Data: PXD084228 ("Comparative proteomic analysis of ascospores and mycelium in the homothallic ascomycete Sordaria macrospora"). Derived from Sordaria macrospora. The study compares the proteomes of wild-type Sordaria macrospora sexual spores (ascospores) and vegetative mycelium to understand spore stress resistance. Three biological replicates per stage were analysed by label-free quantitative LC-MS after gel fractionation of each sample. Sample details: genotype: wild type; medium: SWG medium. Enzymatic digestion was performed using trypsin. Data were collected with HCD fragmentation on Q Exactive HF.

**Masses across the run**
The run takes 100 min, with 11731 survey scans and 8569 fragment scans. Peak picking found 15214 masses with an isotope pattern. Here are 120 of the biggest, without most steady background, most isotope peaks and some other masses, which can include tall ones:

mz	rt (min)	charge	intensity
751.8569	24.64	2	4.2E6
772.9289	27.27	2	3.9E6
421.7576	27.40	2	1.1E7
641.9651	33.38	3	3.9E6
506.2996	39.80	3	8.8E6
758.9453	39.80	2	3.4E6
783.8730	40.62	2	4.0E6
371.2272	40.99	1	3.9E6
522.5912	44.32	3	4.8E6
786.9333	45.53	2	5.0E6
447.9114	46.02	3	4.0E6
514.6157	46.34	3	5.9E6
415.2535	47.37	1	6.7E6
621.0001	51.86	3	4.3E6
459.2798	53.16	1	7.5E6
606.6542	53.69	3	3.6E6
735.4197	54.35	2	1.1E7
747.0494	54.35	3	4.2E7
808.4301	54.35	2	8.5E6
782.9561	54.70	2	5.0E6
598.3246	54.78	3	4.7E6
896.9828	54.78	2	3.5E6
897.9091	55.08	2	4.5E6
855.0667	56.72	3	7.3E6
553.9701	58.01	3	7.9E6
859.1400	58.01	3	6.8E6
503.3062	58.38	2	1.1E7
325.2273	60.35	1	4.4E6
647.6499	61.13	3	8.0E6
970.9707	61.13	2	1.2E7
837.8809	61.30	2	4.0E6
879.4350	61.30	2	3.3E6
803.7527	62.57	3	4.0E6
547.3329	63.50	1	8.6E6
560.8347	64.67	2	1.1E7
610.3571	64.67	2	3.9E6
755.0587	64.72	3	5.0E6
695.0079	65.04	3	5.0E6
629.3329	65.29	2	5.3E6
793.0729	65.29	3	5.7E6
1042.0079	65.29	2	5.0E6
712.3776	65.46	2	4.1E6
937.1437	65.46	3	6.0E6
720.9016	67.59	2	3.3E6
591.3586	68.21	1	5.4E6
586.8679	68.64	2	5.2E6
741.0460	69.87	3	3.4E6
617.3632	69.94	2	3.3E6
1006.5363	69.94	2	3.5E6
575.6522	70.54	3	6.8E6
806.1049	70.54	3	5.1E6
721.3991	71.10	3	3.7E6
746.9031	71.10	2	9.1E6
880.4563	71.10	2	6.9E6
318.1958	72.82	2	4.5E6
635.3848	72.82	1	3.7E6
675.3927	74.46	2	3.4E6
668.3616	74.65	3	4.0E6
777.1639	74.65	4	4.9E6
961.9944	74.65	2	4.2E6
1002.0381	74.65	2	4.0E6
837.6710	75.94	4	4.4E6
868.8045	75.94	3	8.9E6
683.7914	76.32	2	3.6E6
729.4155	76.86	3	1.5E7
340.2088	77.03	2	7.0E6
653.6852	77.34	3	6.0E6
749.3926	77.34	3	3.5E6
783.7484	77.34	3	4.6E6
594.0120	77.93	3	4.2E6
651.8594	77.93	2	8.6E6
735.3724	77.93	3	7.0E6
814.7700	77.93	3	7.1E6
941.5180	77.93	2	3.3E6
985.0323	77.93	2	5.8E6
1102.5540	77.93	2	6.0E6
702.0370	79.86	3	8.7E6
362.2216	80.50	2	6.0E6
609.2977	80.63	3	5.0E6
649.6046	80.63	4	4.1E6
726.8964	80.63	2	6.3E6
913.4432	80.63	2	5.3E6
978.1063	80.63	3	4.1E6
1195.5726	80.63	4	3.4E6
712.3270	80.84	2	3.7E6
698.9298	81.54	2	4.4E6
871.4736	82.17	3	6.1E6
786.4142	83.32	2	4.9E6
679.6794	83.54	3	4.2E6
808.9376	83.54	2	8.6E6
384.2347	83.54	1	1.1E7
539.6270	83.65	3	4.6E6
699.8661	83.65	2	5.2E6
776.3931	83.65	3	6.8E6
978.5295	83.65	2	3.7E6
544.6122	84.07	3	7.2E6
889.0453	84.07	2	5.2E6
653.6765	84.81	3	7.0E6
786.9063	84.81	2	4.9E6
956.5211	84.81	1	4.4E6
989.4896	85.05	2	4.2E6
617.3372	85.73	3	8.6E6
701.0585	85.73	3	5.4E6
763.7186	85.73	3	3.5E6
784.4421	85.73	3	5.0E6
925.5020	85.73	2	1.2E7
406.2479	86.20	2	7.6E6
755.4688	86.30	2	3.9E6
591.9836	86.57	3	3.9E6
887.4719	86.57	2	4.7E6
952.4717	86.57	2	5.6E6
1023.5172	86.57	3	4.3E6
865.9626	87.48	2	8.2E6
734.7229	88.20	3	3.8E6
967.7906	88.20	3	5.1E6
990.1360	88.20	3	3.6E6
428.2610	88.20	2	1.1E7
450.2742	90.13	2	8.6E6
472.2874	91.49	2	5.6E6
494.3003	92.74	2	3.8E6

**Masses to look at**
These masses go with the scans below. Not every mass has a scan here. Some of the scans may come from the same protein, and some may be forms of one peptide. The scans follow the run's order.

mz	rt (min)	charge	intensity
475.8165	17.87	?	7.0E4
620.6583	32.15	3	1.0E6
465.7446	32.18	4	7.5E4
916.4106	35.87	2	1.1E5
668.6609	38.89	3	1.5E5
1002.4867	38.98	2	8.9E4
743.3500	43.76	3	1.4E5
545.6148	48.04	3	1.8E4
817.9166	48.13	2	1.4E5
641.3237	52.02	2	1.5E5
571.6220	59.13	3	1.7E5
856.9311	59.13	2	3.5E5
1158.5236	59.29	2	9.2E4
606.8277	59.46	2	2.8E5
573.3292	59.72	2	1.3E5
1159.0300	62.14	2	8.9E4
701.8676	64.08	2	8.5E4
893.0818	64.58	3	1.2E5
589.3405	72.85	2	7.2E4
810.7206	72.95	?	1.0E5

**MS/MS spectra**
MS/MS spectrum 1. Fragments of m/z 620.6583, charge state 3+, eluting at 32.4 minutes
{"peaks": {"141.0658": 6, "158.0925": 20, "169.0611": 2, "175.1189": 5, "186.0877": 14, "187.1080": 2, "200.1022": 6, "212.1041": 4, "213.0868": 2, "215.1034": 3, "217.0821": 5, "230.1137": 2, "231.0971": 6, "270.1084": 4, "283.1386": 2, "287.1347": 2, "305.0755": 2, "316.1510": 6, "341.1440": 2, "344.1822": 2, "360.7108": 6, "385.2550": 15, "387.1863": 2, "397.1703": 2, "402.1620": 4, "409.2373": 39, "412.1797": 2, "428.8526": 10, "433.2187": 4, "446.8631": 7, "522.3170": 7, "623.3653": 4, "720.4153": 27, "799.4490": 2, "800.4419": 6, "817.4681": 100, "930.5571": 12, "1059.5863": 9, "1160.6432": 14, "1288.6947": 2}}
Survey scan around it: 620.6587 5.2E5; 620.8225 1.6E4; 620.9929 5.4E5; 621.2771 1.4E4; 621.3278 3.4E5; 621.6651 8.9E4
Top candidate: NATDVAQTELPPTHPIR
P(correct): 99%
Assignments: a2 (158.0925), b2-17 (169.0611), y1 (175.1189), b2 (186.0877), int. DV-28 (187.1080), int. AQ (200.1022), int. QT-18 (212.1041), int. TE-18 (213.0868), int. DV (215.1034), int. TD (217.0821), int. QT (230.1137), int. TE (231.0971), b3-17 (270.1084), b3 (287.1347), int. TDV (316.1510), int. TEL (344.1822), y6(2+) (360.7108), y3 (385.2550), int. ATDV (387.1863), b4 (402.1620), y7(2+) (409.2373), int. PPTH (433.2187), y4 (522.3170), y5 (623.3653), y6 (720.4153), y7-17 (800.4419), y7 (817.4681), y8 (930.5571), y9 (1059.5863), y10 (1160.6432), y11 (1288.6947)

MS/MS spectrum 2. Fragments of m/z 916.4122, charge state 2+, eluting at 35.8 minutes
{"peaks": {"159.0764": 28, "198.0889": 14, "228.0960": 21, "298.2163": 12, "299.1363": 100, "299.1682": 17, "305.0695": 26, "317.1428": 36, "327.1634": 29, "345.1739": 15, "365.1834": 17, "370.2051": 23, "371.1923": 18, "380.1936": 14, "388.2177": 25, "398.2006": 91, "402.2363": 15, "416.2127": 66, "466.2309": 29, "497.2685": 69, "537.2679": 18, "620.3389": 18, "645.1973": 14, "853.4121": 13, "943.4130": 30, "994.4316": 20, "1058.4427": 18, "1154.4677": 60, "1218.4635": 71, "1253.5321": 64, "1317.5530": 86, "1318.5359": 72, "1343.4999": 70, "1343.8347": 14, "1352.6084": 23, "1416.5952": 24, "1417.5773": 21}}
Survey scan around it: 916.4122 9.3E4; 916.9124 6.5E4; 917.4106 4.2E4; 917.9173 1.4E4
Top candidate: ASGTVVVC(cam)DSGDFATM(ox)AK
P(correct): 99%
Assignments: b2 (159.0764), b3-18 (198.0889), b4-18 (299.1363), b4 (317.1428), int. SGTV (345.1739), y3 (365.1834), a5 (388.2177), b5-18 (398.2006), y4-64 (402.2363), b5 (416.2127), y4 (466.2309), b6-18 (497.2685), y5 (537.2679), y6-64 (620.3389), y9 (943.4130), y10 (1058.4427), y11-64 (1154.4677), y11 (1218.4635), y12 (1317.5530), y13-64 (1352.6084), y13 (1416.5952)

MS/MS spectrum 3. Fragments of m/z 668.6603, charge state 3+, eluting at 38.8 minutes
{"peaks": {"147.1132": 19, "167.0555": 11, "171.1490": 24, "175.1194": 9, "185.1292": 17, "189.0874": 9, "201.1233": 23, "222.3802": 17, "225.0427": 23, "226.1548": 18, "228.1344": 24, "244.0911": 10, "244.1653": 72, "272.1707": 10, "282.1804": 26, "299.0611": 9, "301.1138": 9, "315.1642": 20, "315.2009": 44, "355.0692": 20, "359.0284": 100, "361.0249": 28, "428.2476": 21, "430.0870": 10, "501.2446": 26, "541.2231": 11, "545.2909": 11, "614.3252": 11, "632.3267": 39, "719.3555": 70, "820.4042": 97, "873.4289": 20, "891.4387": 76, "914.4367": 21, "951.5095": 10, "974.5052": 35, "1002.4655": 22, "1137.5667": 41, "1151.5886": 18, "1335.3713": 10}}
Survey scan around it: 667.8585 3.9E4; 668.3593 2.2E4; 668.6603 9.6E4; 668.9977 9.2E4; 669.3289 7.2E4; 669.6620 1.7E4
Top candidate: ISVQWGGEGAQATSSTEAPK
P(correct): 99%
Assignments: y1 (147.1132), int. TS (189.0874), b2 (201.1233), y2-18 (226.1548), int. VQ (228.1344), int. GGE (244.0911), y2 (244.1653), b3-18 (282.1804), int. GGEG (301.1138), int. SVQ (315.1642), y3 (315.2009), b4 (428.2476), y10-18(2+) (501.2446), y5 (545.2909), b5 (614.3252), y6 (632.3267), y7 (719.3555), y8 (820.4042), y9-18 (873.4289), y9 (891.4387), b9 (914.4367), y10-17 (1002.4655)

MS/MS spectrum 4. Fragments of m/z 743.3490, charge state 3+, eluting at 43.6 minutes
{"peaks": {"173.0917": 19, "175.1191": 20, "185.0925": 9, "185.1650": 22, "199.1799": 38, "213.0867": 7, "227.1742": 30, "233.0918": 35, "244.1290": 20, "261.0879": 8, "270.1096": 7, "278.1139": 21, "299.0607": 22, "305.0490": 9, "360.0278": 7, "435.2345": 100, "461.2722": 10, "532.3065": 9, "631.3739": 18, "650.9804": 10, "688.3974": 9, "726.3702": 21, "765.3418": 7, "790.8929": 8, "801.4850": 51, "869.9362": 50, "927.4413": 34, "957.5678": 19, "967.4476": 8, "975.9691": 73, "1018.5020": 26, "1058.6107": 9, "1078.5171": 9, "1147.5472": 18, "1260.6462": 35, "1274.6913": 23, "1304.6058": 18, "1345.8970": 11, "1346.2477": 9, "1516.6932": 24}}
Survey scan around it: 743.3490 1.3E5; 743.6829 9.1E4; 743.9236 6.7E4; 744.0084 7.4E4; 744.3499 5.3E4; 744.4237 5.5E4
Top candidate: YNPDGTENASFVLNRDPYR
P(correct): 90%
Assignments: y1 (175.1191), b2-17 (261.0879), int. PDG (270.1096), b2 (278.1139), y3 (435.2345), y17(3+) (650.9804), y12(2+) (726.3702), y13(2+) (790.8929), y15(2+) (869.9362), y16(2+) (927.4413), y17-17(2+) (967.4476), y17(2+) (975.9691)
Another precursor seems to contribute: LVSETGVGIVASGVAK [z=2] - y5 (461.2722), y6 (532.3065), y7 (631.3739), y9 (801.4850), y11 (957.5678), y14 (1274.6913)

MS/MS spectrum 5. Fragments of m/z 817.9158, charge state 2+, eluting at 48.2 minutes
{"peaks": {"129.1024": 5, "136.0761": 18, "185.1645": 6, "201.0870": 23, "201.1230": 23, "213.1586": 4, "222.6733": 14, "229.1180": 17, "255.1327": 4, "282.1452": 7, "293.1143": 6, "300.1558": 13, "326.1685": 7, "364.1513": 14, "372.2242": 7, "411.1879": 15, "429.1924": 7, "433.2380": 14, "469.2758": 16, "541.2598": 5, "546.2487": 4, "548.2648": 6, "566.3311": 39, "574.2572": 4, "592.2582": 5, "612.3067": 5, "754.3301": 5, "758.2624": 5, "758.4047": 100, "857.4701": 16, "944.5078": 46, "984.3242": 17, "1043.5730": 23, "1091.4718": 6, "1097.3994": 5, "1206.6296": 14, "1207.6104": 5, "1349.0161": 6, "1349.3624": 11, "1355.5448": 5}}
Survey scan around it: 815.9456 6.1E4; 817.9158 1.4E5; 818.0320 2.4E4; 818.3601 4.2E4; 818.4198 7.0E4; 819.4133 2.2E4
Top candidate: EVAEYVSVPLDSQAK
P(correct): 99%
Assignments: y1-18 (129.1024), Imm-Y (136.0761), int. AE (201.0870), a2 (201.1230), b2 (229.1180), b3-18 (282.1452), int. EY (293.1143), b3 (300.1558), int. PLD (326.1685), int. AEY (364.1513), b4-18 (411.1879), b4 (429.1924), y4 (433.2380), int. PLDSQ (541.2598), y5 (548.2648), b5-18 (574.2572), b5 (592.2582), y7 (758.4047), y8 (857.4701), y9 (944.5078), y10 (1043.5730), y11 (1206.6296)

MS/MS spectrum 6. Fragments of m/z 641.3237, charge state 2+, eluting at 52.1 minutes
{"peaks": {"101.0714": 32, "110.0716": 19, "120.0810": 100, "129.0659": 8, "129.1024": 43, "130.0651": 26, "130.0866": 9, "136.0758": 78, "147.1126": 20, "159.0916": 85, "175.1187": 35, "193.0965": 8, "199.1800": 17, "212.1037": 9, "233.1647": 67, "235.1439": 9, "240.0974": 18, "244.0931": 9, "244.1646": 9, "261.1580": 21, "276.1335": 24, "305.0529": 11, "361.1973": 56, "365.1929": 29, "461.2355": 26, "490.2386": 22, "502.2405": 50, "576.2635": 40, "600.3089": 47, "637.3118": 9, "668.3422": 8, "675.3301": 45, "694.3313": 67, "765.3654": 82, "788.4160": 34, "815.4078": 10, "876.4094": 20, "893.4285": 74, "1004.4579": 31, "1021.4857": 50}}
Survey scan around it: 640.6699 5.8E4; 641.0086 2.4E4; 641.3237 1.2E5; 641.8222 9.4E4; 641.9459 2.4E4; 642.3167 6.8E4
Top candidate: IFQQAGFEWR
P(correct): 99%
Assignments: Imm-Q (101.0714), Imm-F (120.0810), int. AG (129.0659), Imm-W (159.0916), y1 (175.1187), a2 (233.1647), b2 (261.1580), int. FQ (276.1335), y2 (361.1973), y3 (490.2386), y8-18(2+) (502.2405), y9-17(2+) (576.2635), y4 (637.3118), y5 (694.3313), y6 (765.3654), y7-17 (876.4094), y7 (893.4285), y8-17 (1004.4579), y8 (1021.4857)

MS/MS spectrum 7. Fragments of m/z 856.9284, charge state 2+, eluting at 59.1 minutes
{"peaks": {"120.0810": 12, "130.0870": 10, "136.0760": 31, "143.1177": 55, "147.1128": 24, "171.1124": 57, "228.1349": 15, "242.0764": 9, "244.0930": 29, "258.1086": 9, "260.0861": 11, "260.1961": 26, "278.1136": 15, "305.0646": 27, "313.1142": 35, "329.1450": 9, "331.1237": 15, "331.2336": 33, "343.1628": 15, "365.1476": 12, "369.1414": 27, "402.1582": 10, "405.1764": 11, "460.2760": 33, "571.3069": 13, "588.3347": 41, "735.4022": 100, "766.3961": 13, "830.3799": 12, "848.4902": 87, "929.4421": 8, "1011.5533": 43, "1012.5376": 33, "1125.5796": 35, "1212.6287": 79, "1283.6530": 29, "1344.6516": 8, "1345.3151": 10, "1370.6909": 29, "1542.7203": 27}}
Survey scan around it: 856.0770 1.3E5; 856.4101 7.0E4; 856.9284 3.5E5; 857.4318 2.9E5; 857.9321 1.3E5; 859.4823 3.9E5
Top candidate: VAGDSASNYLFQEALK
P(correct): 99%
Assignments: Imm-F (120.0810), y1-17 (130.0870), Imm-Y (136.0760), a2 (143.1177), y1 (147.1128), b2 (171.1124), b3 (228.1349), int. GDS-18 (242.0764), int. AGD (244.0930), int. QE (258.1086), int. GDS (260.0861), y2 (260.1961), int. NY (278.1136), int. QEA (329.1450), int. AGDS (331.1237), y3 (331.2336), b4 (343.1628), int. SNY (365.1476), int. FQE (405.1764), y4 (460.2760), y5-17 (571.3069), y5 (588.3347), y6 (735.4022), y7 (848.4902), y8 (1011.5533), y9 (1125.5796), y10 (1212.6287), y11 (1283.6530), y12 (1370.6909), y14 (1542.7203)

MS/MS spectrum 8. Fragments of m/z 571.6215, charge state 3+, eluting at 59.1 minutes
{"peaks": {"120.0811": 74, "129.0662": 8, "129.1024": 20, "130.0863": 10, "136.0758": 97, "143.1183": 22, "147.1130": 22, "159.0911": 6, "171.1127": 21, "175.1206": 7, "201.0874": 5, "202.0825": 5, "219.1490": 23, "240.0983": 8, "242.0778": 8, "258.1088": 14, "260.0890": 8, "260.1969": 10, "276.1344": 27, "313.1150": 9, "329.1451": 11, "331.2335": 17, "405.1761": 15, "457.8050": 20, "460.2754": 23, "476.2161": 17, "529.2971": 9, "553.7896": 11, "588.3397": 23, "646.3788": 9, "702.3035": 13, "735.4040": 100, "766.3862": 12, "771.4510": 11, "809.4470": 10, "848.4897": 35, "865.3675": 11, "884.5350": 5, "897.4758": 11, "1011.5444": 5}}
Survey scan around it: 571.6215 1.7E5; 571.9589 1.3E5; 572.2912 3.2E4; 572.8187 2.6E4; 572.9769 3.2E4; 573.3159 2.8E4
The same neutral mass as scan 7, at another charge and at about the same time. Recurring here: that scan's y1, y2, y3, y4, y5, y6, y7 and y8.
Top candidate: VAGDSASNYLFQEALK
P(correct): 99%
Assignments: Imm-F (120.0811), int. AG (129.0662), y1-18 (129.1024), y1-17 (130.0863), Imm-Y (136.0758), a2 (143.1183), y1 (147.1130), b2 (171.1127), int. EA (201.0874), int. SN (202.0825), int. QE-18 (240.0983), int. GDS-18 (242.0778), int. QE (258.1088), int. GDS (260.0890), y2 (260.1969), int. FQ (276.1344), int. QEA (329.1451), y3 (331.2335), int. FQE (405.1761), y4 (460.2754), int. FQEA (476.2161), y5 (588.3397), b8 (702.3035), y6 (735.4040), y7 (848.4897), b9 (865.3675), y8 (1011.5444)

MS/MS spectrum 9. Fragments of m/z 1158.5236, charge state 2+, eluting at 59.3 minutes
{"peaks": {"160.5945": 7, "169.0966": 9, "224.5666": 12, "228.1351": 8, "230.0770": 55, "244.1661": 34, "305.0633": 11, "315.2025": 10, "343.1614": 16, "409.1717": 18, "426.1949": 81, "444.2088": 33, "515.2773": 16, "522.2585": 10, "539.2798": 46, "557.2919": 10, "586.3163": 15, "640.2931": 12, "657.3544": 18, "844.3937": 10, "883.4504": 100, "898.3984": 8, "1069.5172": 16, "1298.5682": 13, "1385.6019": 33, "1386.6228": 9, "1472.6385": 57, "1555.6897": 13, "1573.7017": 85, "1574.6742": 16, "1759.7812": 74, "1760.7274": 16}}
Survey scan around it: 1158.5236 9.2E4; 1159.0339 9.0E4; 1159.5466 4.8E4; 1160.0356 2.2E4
Top candidate: DNLTLWTSSDNGEPEAAAEAPK
P(correct): 90%
Assignments: int. AP (169.0966), int. NL (228.1351), b2 (230.0770), y2 (244.1661), y3 (315.2025), b3 (343.1614), b4-18 (426.1949), b4 (444.2088), y5 (515.2773), b5-18 (539.2798), b5 (557.2919), y6 (586.3163), y7 (657.3544), y9 (883.4504), y11 (1069.5172), y13 (1298.5682), y14 (1385.6019), y15 (1472.6385), y16-18 (1555.6897), y16 (1573.7017), y17 (1759.7812)

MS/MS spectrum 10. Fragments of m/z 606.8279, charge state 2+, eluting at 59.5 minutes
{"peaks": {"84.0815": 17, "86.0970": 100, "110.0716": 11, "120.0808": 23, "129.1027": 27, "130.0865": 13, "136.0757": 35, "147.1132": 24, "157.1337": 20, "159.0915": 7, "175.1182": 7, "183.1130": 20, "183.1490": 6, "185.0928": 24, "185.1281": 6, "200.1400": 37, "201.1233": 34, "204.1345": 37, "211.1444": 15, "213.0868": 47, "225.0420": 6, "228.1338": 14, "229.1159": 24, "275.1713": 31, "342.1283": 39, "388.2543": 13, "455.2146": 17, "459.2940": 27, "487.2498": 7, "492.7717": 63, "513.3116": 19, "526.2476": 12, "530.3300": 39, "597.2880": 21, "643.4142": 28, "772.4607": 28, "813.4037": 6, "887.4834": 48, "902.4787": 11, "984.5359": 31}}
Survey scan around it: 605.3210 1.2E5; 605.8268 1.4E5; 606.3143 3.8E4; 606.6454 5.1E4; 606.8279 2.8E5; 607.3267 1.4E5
Top candidate: IDPDELAALAGK
P(correct): 99%
Assignments: Imm-K-17 (84.0815), Imm-L/I (86.0970), y1-18 (129.1027), y1-17 (130.0865), y1 (147.1132), int. LA-28 (157.1337), int. DP-28 (185.0928), int. LA (185.1281), a2 (201.1233), y2 (204.1345), int. DP (213.0868), b2 (229.1159), y3 (275.1713), int. PDE (342.1283), y4 (388.2543), int. PDEL (455.2146), y5 (459.2940), y10(2+) (492.7717), int. PDELA (526.2476), y6 (530.3300), int. PDELAA (597.2880), y7 (643.4142), y8 (772.4607), y9 (887.4834), y10 (984.5359)

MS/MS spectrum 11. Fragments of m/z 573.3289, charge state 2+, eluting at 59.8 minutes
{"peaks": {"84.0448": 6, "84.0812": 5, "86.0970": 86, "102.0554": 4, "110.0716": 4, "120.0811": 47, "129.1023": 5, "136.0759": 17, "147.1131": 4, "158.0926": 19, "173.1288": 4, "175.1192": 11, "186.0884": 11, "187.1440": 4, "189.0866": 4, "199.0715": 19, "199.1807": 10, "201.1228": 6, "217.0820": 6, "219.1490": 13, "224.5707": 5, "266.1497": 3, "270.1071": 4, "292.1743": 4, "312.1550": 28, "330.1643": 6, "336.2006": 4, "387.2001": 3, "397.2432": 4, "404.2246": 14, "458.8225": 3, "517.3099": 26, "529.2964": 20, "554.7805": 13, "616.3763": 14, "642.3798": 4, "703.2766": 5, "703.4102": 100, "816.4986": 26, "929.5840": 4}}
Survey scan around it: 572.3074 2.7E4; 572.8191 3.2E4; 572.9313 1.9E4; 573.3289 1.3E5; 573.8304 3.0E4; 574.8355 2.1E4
Top candidate: ESLISVLTQR
P(correct): 99%
Assignments: Imm-E-18 (84.0448), Imm-L/I (86.0970), a1 (102.0554), y1-17 (158.0926), int. SL-28 (173.1288), y1 (175.1192), a2 (189.0866), b2-18 (199.0715), int. SL (201.1228), b2 (217.0820), b3-18 (312.1550), b3 (330.1643), y3-17 (387.2001), y3 (404.2246), y4 (517.3099), y5 (616.3763), y6 (703.4102), y7 (816.4986), y8 (929.5840)

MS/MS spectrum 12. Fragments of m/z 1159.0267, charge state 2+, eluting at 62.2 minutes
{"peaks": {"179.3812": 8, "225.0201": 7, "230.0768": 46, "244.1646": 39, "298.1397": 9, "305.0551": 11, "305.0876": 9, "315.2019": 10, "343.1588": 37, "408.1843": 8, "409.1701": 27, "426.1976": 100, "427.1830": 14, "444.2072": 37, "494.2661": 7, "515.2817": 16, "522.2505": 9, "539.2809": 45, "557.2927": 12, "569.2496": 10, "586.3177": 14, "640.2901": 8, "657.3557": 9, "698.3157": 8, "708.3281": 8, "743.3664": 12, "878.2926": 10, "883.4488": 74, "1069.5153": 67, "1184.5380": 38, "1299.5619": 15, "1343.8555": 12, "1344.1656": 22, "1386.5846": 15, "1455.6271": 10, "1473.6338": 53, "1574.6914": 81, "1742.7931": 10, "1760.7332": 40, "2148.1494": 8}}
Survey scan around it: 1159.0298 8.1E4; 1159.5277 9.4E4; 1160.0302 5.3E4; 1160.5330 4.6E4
Compared with scan 9, this peptide measures about 1.01 Da heavier. Recurring here: that scan's b5, y2, y3, y5, y6, y7, y9 and y11. Moved by the same mass: scan 9's y13 to 1299.5619, y14 to 1386.5846, y15 to 1473.6338, y16 to 1574.6914.
Top candidate: DNLTLWTSSDN(deam)GEPEAAAEAPK
P(correct): 99%
Assignments: b2 (230.0768), y2 (244.1646), int. PEA (298.1397), y3 (315.2019), b3 (343.1588), b4-18 (426.1976), b4-17 (427.1830), b4 (444.2072), y5 (515.2817), b5-18 (539.2809), b5 (557.2927), y6 (586.3177), y7 (657.3557), b6 (743.3664), y9 (883.4488), y11 (1069.5153), y12 (1184.5380), y13 (1299.5619), y14 (1386.5846), y15-18 (1455.6271), y15 (1473.6338), y16 (1574.6914), y17 (1760.7332)

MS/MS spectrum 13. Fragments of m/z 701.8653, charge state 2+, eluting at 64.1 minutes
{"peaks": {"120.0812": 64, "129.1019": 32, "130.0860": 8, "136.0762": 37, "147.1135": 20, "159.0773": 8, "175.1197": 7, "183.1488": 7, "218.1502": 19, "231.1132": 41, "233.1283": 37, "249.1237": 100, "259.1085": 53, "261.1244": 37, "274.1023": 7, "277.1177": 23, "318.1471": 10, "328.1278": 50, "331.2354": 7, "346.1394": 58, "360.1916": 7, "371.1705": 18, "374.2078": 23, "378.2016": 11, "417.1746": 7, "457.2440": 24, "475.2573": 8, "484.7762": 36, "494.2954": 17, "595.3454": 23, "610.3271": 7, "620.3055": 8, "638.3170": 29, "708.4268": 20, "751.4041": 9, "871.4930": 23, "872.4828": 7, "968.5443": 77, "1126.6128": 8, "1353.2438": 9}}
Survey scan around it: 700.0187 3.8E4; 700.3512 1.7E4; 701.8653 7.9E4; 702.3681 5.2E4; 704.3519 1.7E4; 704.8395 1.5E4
Top candidate: EFSAPYLTYIAK
P(correct): 99%
Assignments: Imm-F (120.0812), y1-18 (129.1019), y1-17 (130.0860), Imm-Y (136.0762), y1 (147.1135), int. SA (159.0773), y2 (218.1502), int. PY-28 (233.1283), a2 (249.1237), b2-18 (259.1085), int. PY (261.1244), b2 (277.1177), y3 (331.2354), b3-18 (346.1394), int. YLT-18 (360.1916), int. PYL (374.2078), int. YLT (378.2016), b4-18 (417.1746), int. PYLT (475.2573), y8(2+) (484.7762), y4 (494.2954), y5 (595.3454), int. PYLTY (638.3170), y6 (708.4268), int. PYLTYI (751.4041), y7 (871.4930), y8 (968.5443), y10 (1126.6128)

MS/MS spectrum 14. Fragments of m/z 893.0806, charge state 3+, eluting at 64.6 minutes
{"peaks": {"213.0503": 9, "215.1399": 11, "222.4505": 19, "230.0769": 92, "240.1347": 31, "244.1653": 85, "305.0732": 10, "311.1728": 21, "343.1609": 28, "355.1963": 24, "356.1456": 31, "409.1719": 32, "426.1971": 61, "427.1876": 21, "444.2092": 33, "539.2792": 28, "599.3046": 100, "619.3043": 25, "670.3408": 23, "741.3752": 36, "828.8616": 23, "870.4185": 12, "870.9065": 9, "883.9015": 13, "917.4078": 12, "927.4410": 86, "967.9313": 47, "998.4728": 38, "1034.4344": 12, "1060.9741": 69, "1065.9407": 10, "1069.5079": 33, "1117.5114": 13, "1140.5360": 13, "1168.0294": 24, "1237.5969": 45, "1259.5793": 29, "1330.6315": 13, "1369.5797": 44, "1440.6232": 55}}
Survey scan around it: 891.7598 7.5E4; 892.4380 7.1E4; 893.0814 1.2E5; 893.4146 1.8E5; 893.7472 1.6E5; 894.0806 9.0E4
Top candidate: DNLTLWTSSEAEAPAAAGEAAPEEPK + a sodium ion in place of a proton (+21.982 Da) (site open)
P(correct): 90%
Assignments: b2-17 (213.0503), int. LT (215.1399), b2 (230.0769), int. APA (240.1347), y2 (244.1653), int. APAA (311.1728), b3 (343.1609), y3-18 (355.1963), int. PEE (356.1456), b4-18 (426.1971), b4 (444.2092), b5-18 (539.2792), y5 (599.3046), y13(2+) (619.3043), y6 (670.3408), y7 (741.3752), y8 (870.4185), y19(2+) (917.4078), y9 (927.4410), y20(2+) (967.9313), y10 (998.4728), y21(2+) (1060.9741), y11 (1069.5079), y22(2+) (1117.5114), y23(2+) (1168.0294), y13 (1237.5969), b12 (1369.5797), b13 (1440.6232)

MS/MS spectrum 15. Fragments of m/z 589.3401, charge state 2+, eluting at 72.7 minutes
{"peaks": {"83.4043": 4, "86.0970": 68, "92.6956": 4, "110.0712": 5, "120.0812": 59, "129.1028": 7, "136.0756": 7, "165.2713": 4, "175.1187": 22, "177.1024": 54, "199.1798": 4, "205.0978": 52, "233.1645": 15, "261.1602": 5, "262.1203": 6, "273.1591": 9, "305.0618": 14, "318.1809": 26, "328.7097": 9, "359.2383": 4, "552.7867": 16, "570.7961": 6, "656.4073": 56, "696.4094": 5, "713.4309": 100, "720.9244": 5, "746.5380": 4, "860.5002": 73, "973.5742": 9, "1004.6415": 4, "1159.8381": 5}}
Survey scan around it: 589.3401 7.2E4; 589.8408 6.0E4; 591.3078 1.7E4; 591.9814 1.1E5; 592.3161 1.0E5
Top candidate: GFLFGPSLALR
P(correct): 99%
Assignments: Imm-L/I (86.0970), Imm-F (120.0812), y1 (175.1187), a2 (177.1024), b2 (205.0978), int. FL-28 (233.1645), int. FL (261.1602), b3 (318.1809), y6(2+) (328.7097), y3 (359.2383), y6 (656.4073), y7-17 (696.4094), y7 (713.4309), y8 (860.5002), y9 (973.5742)

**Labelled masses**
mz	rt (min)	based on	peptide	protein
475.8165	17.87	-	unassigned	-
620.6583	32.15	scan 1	NATDVAQTELPPTHPIR	14-3-3 domain-containing protein (A0A8S8ZRF9)
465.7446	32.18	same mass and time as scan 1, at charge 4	NATDVAQTELPPTHPIR	14-3-3 domain-containing protein (A0A8S8ZRF9)
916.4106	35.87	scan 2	ASGTVVVC(cam)DSGDFATM(ox)AK	Transaldolase (A0A8S9A325)
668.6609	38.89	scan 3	ISVQWGGEGAQATSSTEAPK	fumarate reductase (NADH) (A0A8S8ZKZ3)
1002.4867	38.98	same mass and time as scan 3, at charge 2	ISVQWGGEGAQATSSTEAPK	fumarate reductase (NADH) (A0A8S8ZKZ3)
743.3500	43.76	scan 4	YNPDGTENASFVLNRDPYR	3-isopropylmalate dehydratase (A0A8S8ZY95)
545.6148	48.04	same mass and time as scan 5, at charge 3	EVAEYVSVPLDSQAK	FAD-binding domain-containing protein (A0A8S8ZVL4)
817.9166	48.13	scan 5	EVAEYVSVPLDSQAK	FAD-binding domain-containing protein (A0A8S8ZVL4)
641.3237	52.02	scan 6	IFQQAGFEWR	3-isopropylmalate dehydratase (A0A8S8ZY95)
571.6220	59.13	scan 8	VAGDSASNYLFQEALK	fumarate reductase (NADH) (A0A8S8ZKZ3)
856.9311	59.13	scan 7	VAGDSASNYLFQEALK	fumarate reductase (NADH) (A0A8S8ZKZ3)
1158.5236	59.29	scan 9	DNLTLWTSSDNGEPEAAAEAPK	14-3-3 domain-containing protein (A0A8S9A2I6)
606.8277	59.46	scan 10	IDPDELAALAGK	J domain-containing protein (A0A8S8ZQ27)
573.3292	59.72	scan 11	ESLISVLTQR	Fumarate reductase (A0A8S8ZMB7)
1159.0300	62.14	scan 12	DNLTLWTSSDN(deam)GEPEAAAEAPK	14-3-3 domain-containing protein (A0A8S9A2I6)
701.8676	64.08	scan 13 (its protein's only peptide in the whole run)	EFSAPYLTYIAK	Uroporphyrinogen decarboxylase (A0A8S8ZYJ6) (rests on one peptide)
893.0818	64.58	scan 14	DNLTLWTSSEAEAPAAAGEAAPEEPK with a sodium ion in place of a proton (+21.982 Da); the site is not settled	14-3-3 domain-containing protein (A0A8S8ZRF9)
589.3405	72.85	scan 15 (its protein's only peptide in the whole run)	GFLFGPSLALR	adenine phosphoribosyltransferase (A0A8S8ZF45) (rests on one peptide)
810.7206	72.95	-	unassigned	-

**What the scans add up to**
- Scans 1 and 14: 2 peptides of 14-3-3 domain-containing protein (SMACR_00625, A0A8S8ZRF9). These scans cover residues 153-169 and 225-250 of its 262 residues.
- Scans 3, 7 and 8: 2 peptides of fumarate reductase (NADH) (SMACR_05782, A0A8S8ZKZ3). These scans cover residues 454-469 and 492-511 of its 615 residues.
- Scans 4 and 6: 2 peptides of 3-isopropylmalate dehydratase (SMACR_01760, A0A8S8ZY95). These scans cover residues 409-418 and 593-611 of its 784 residues.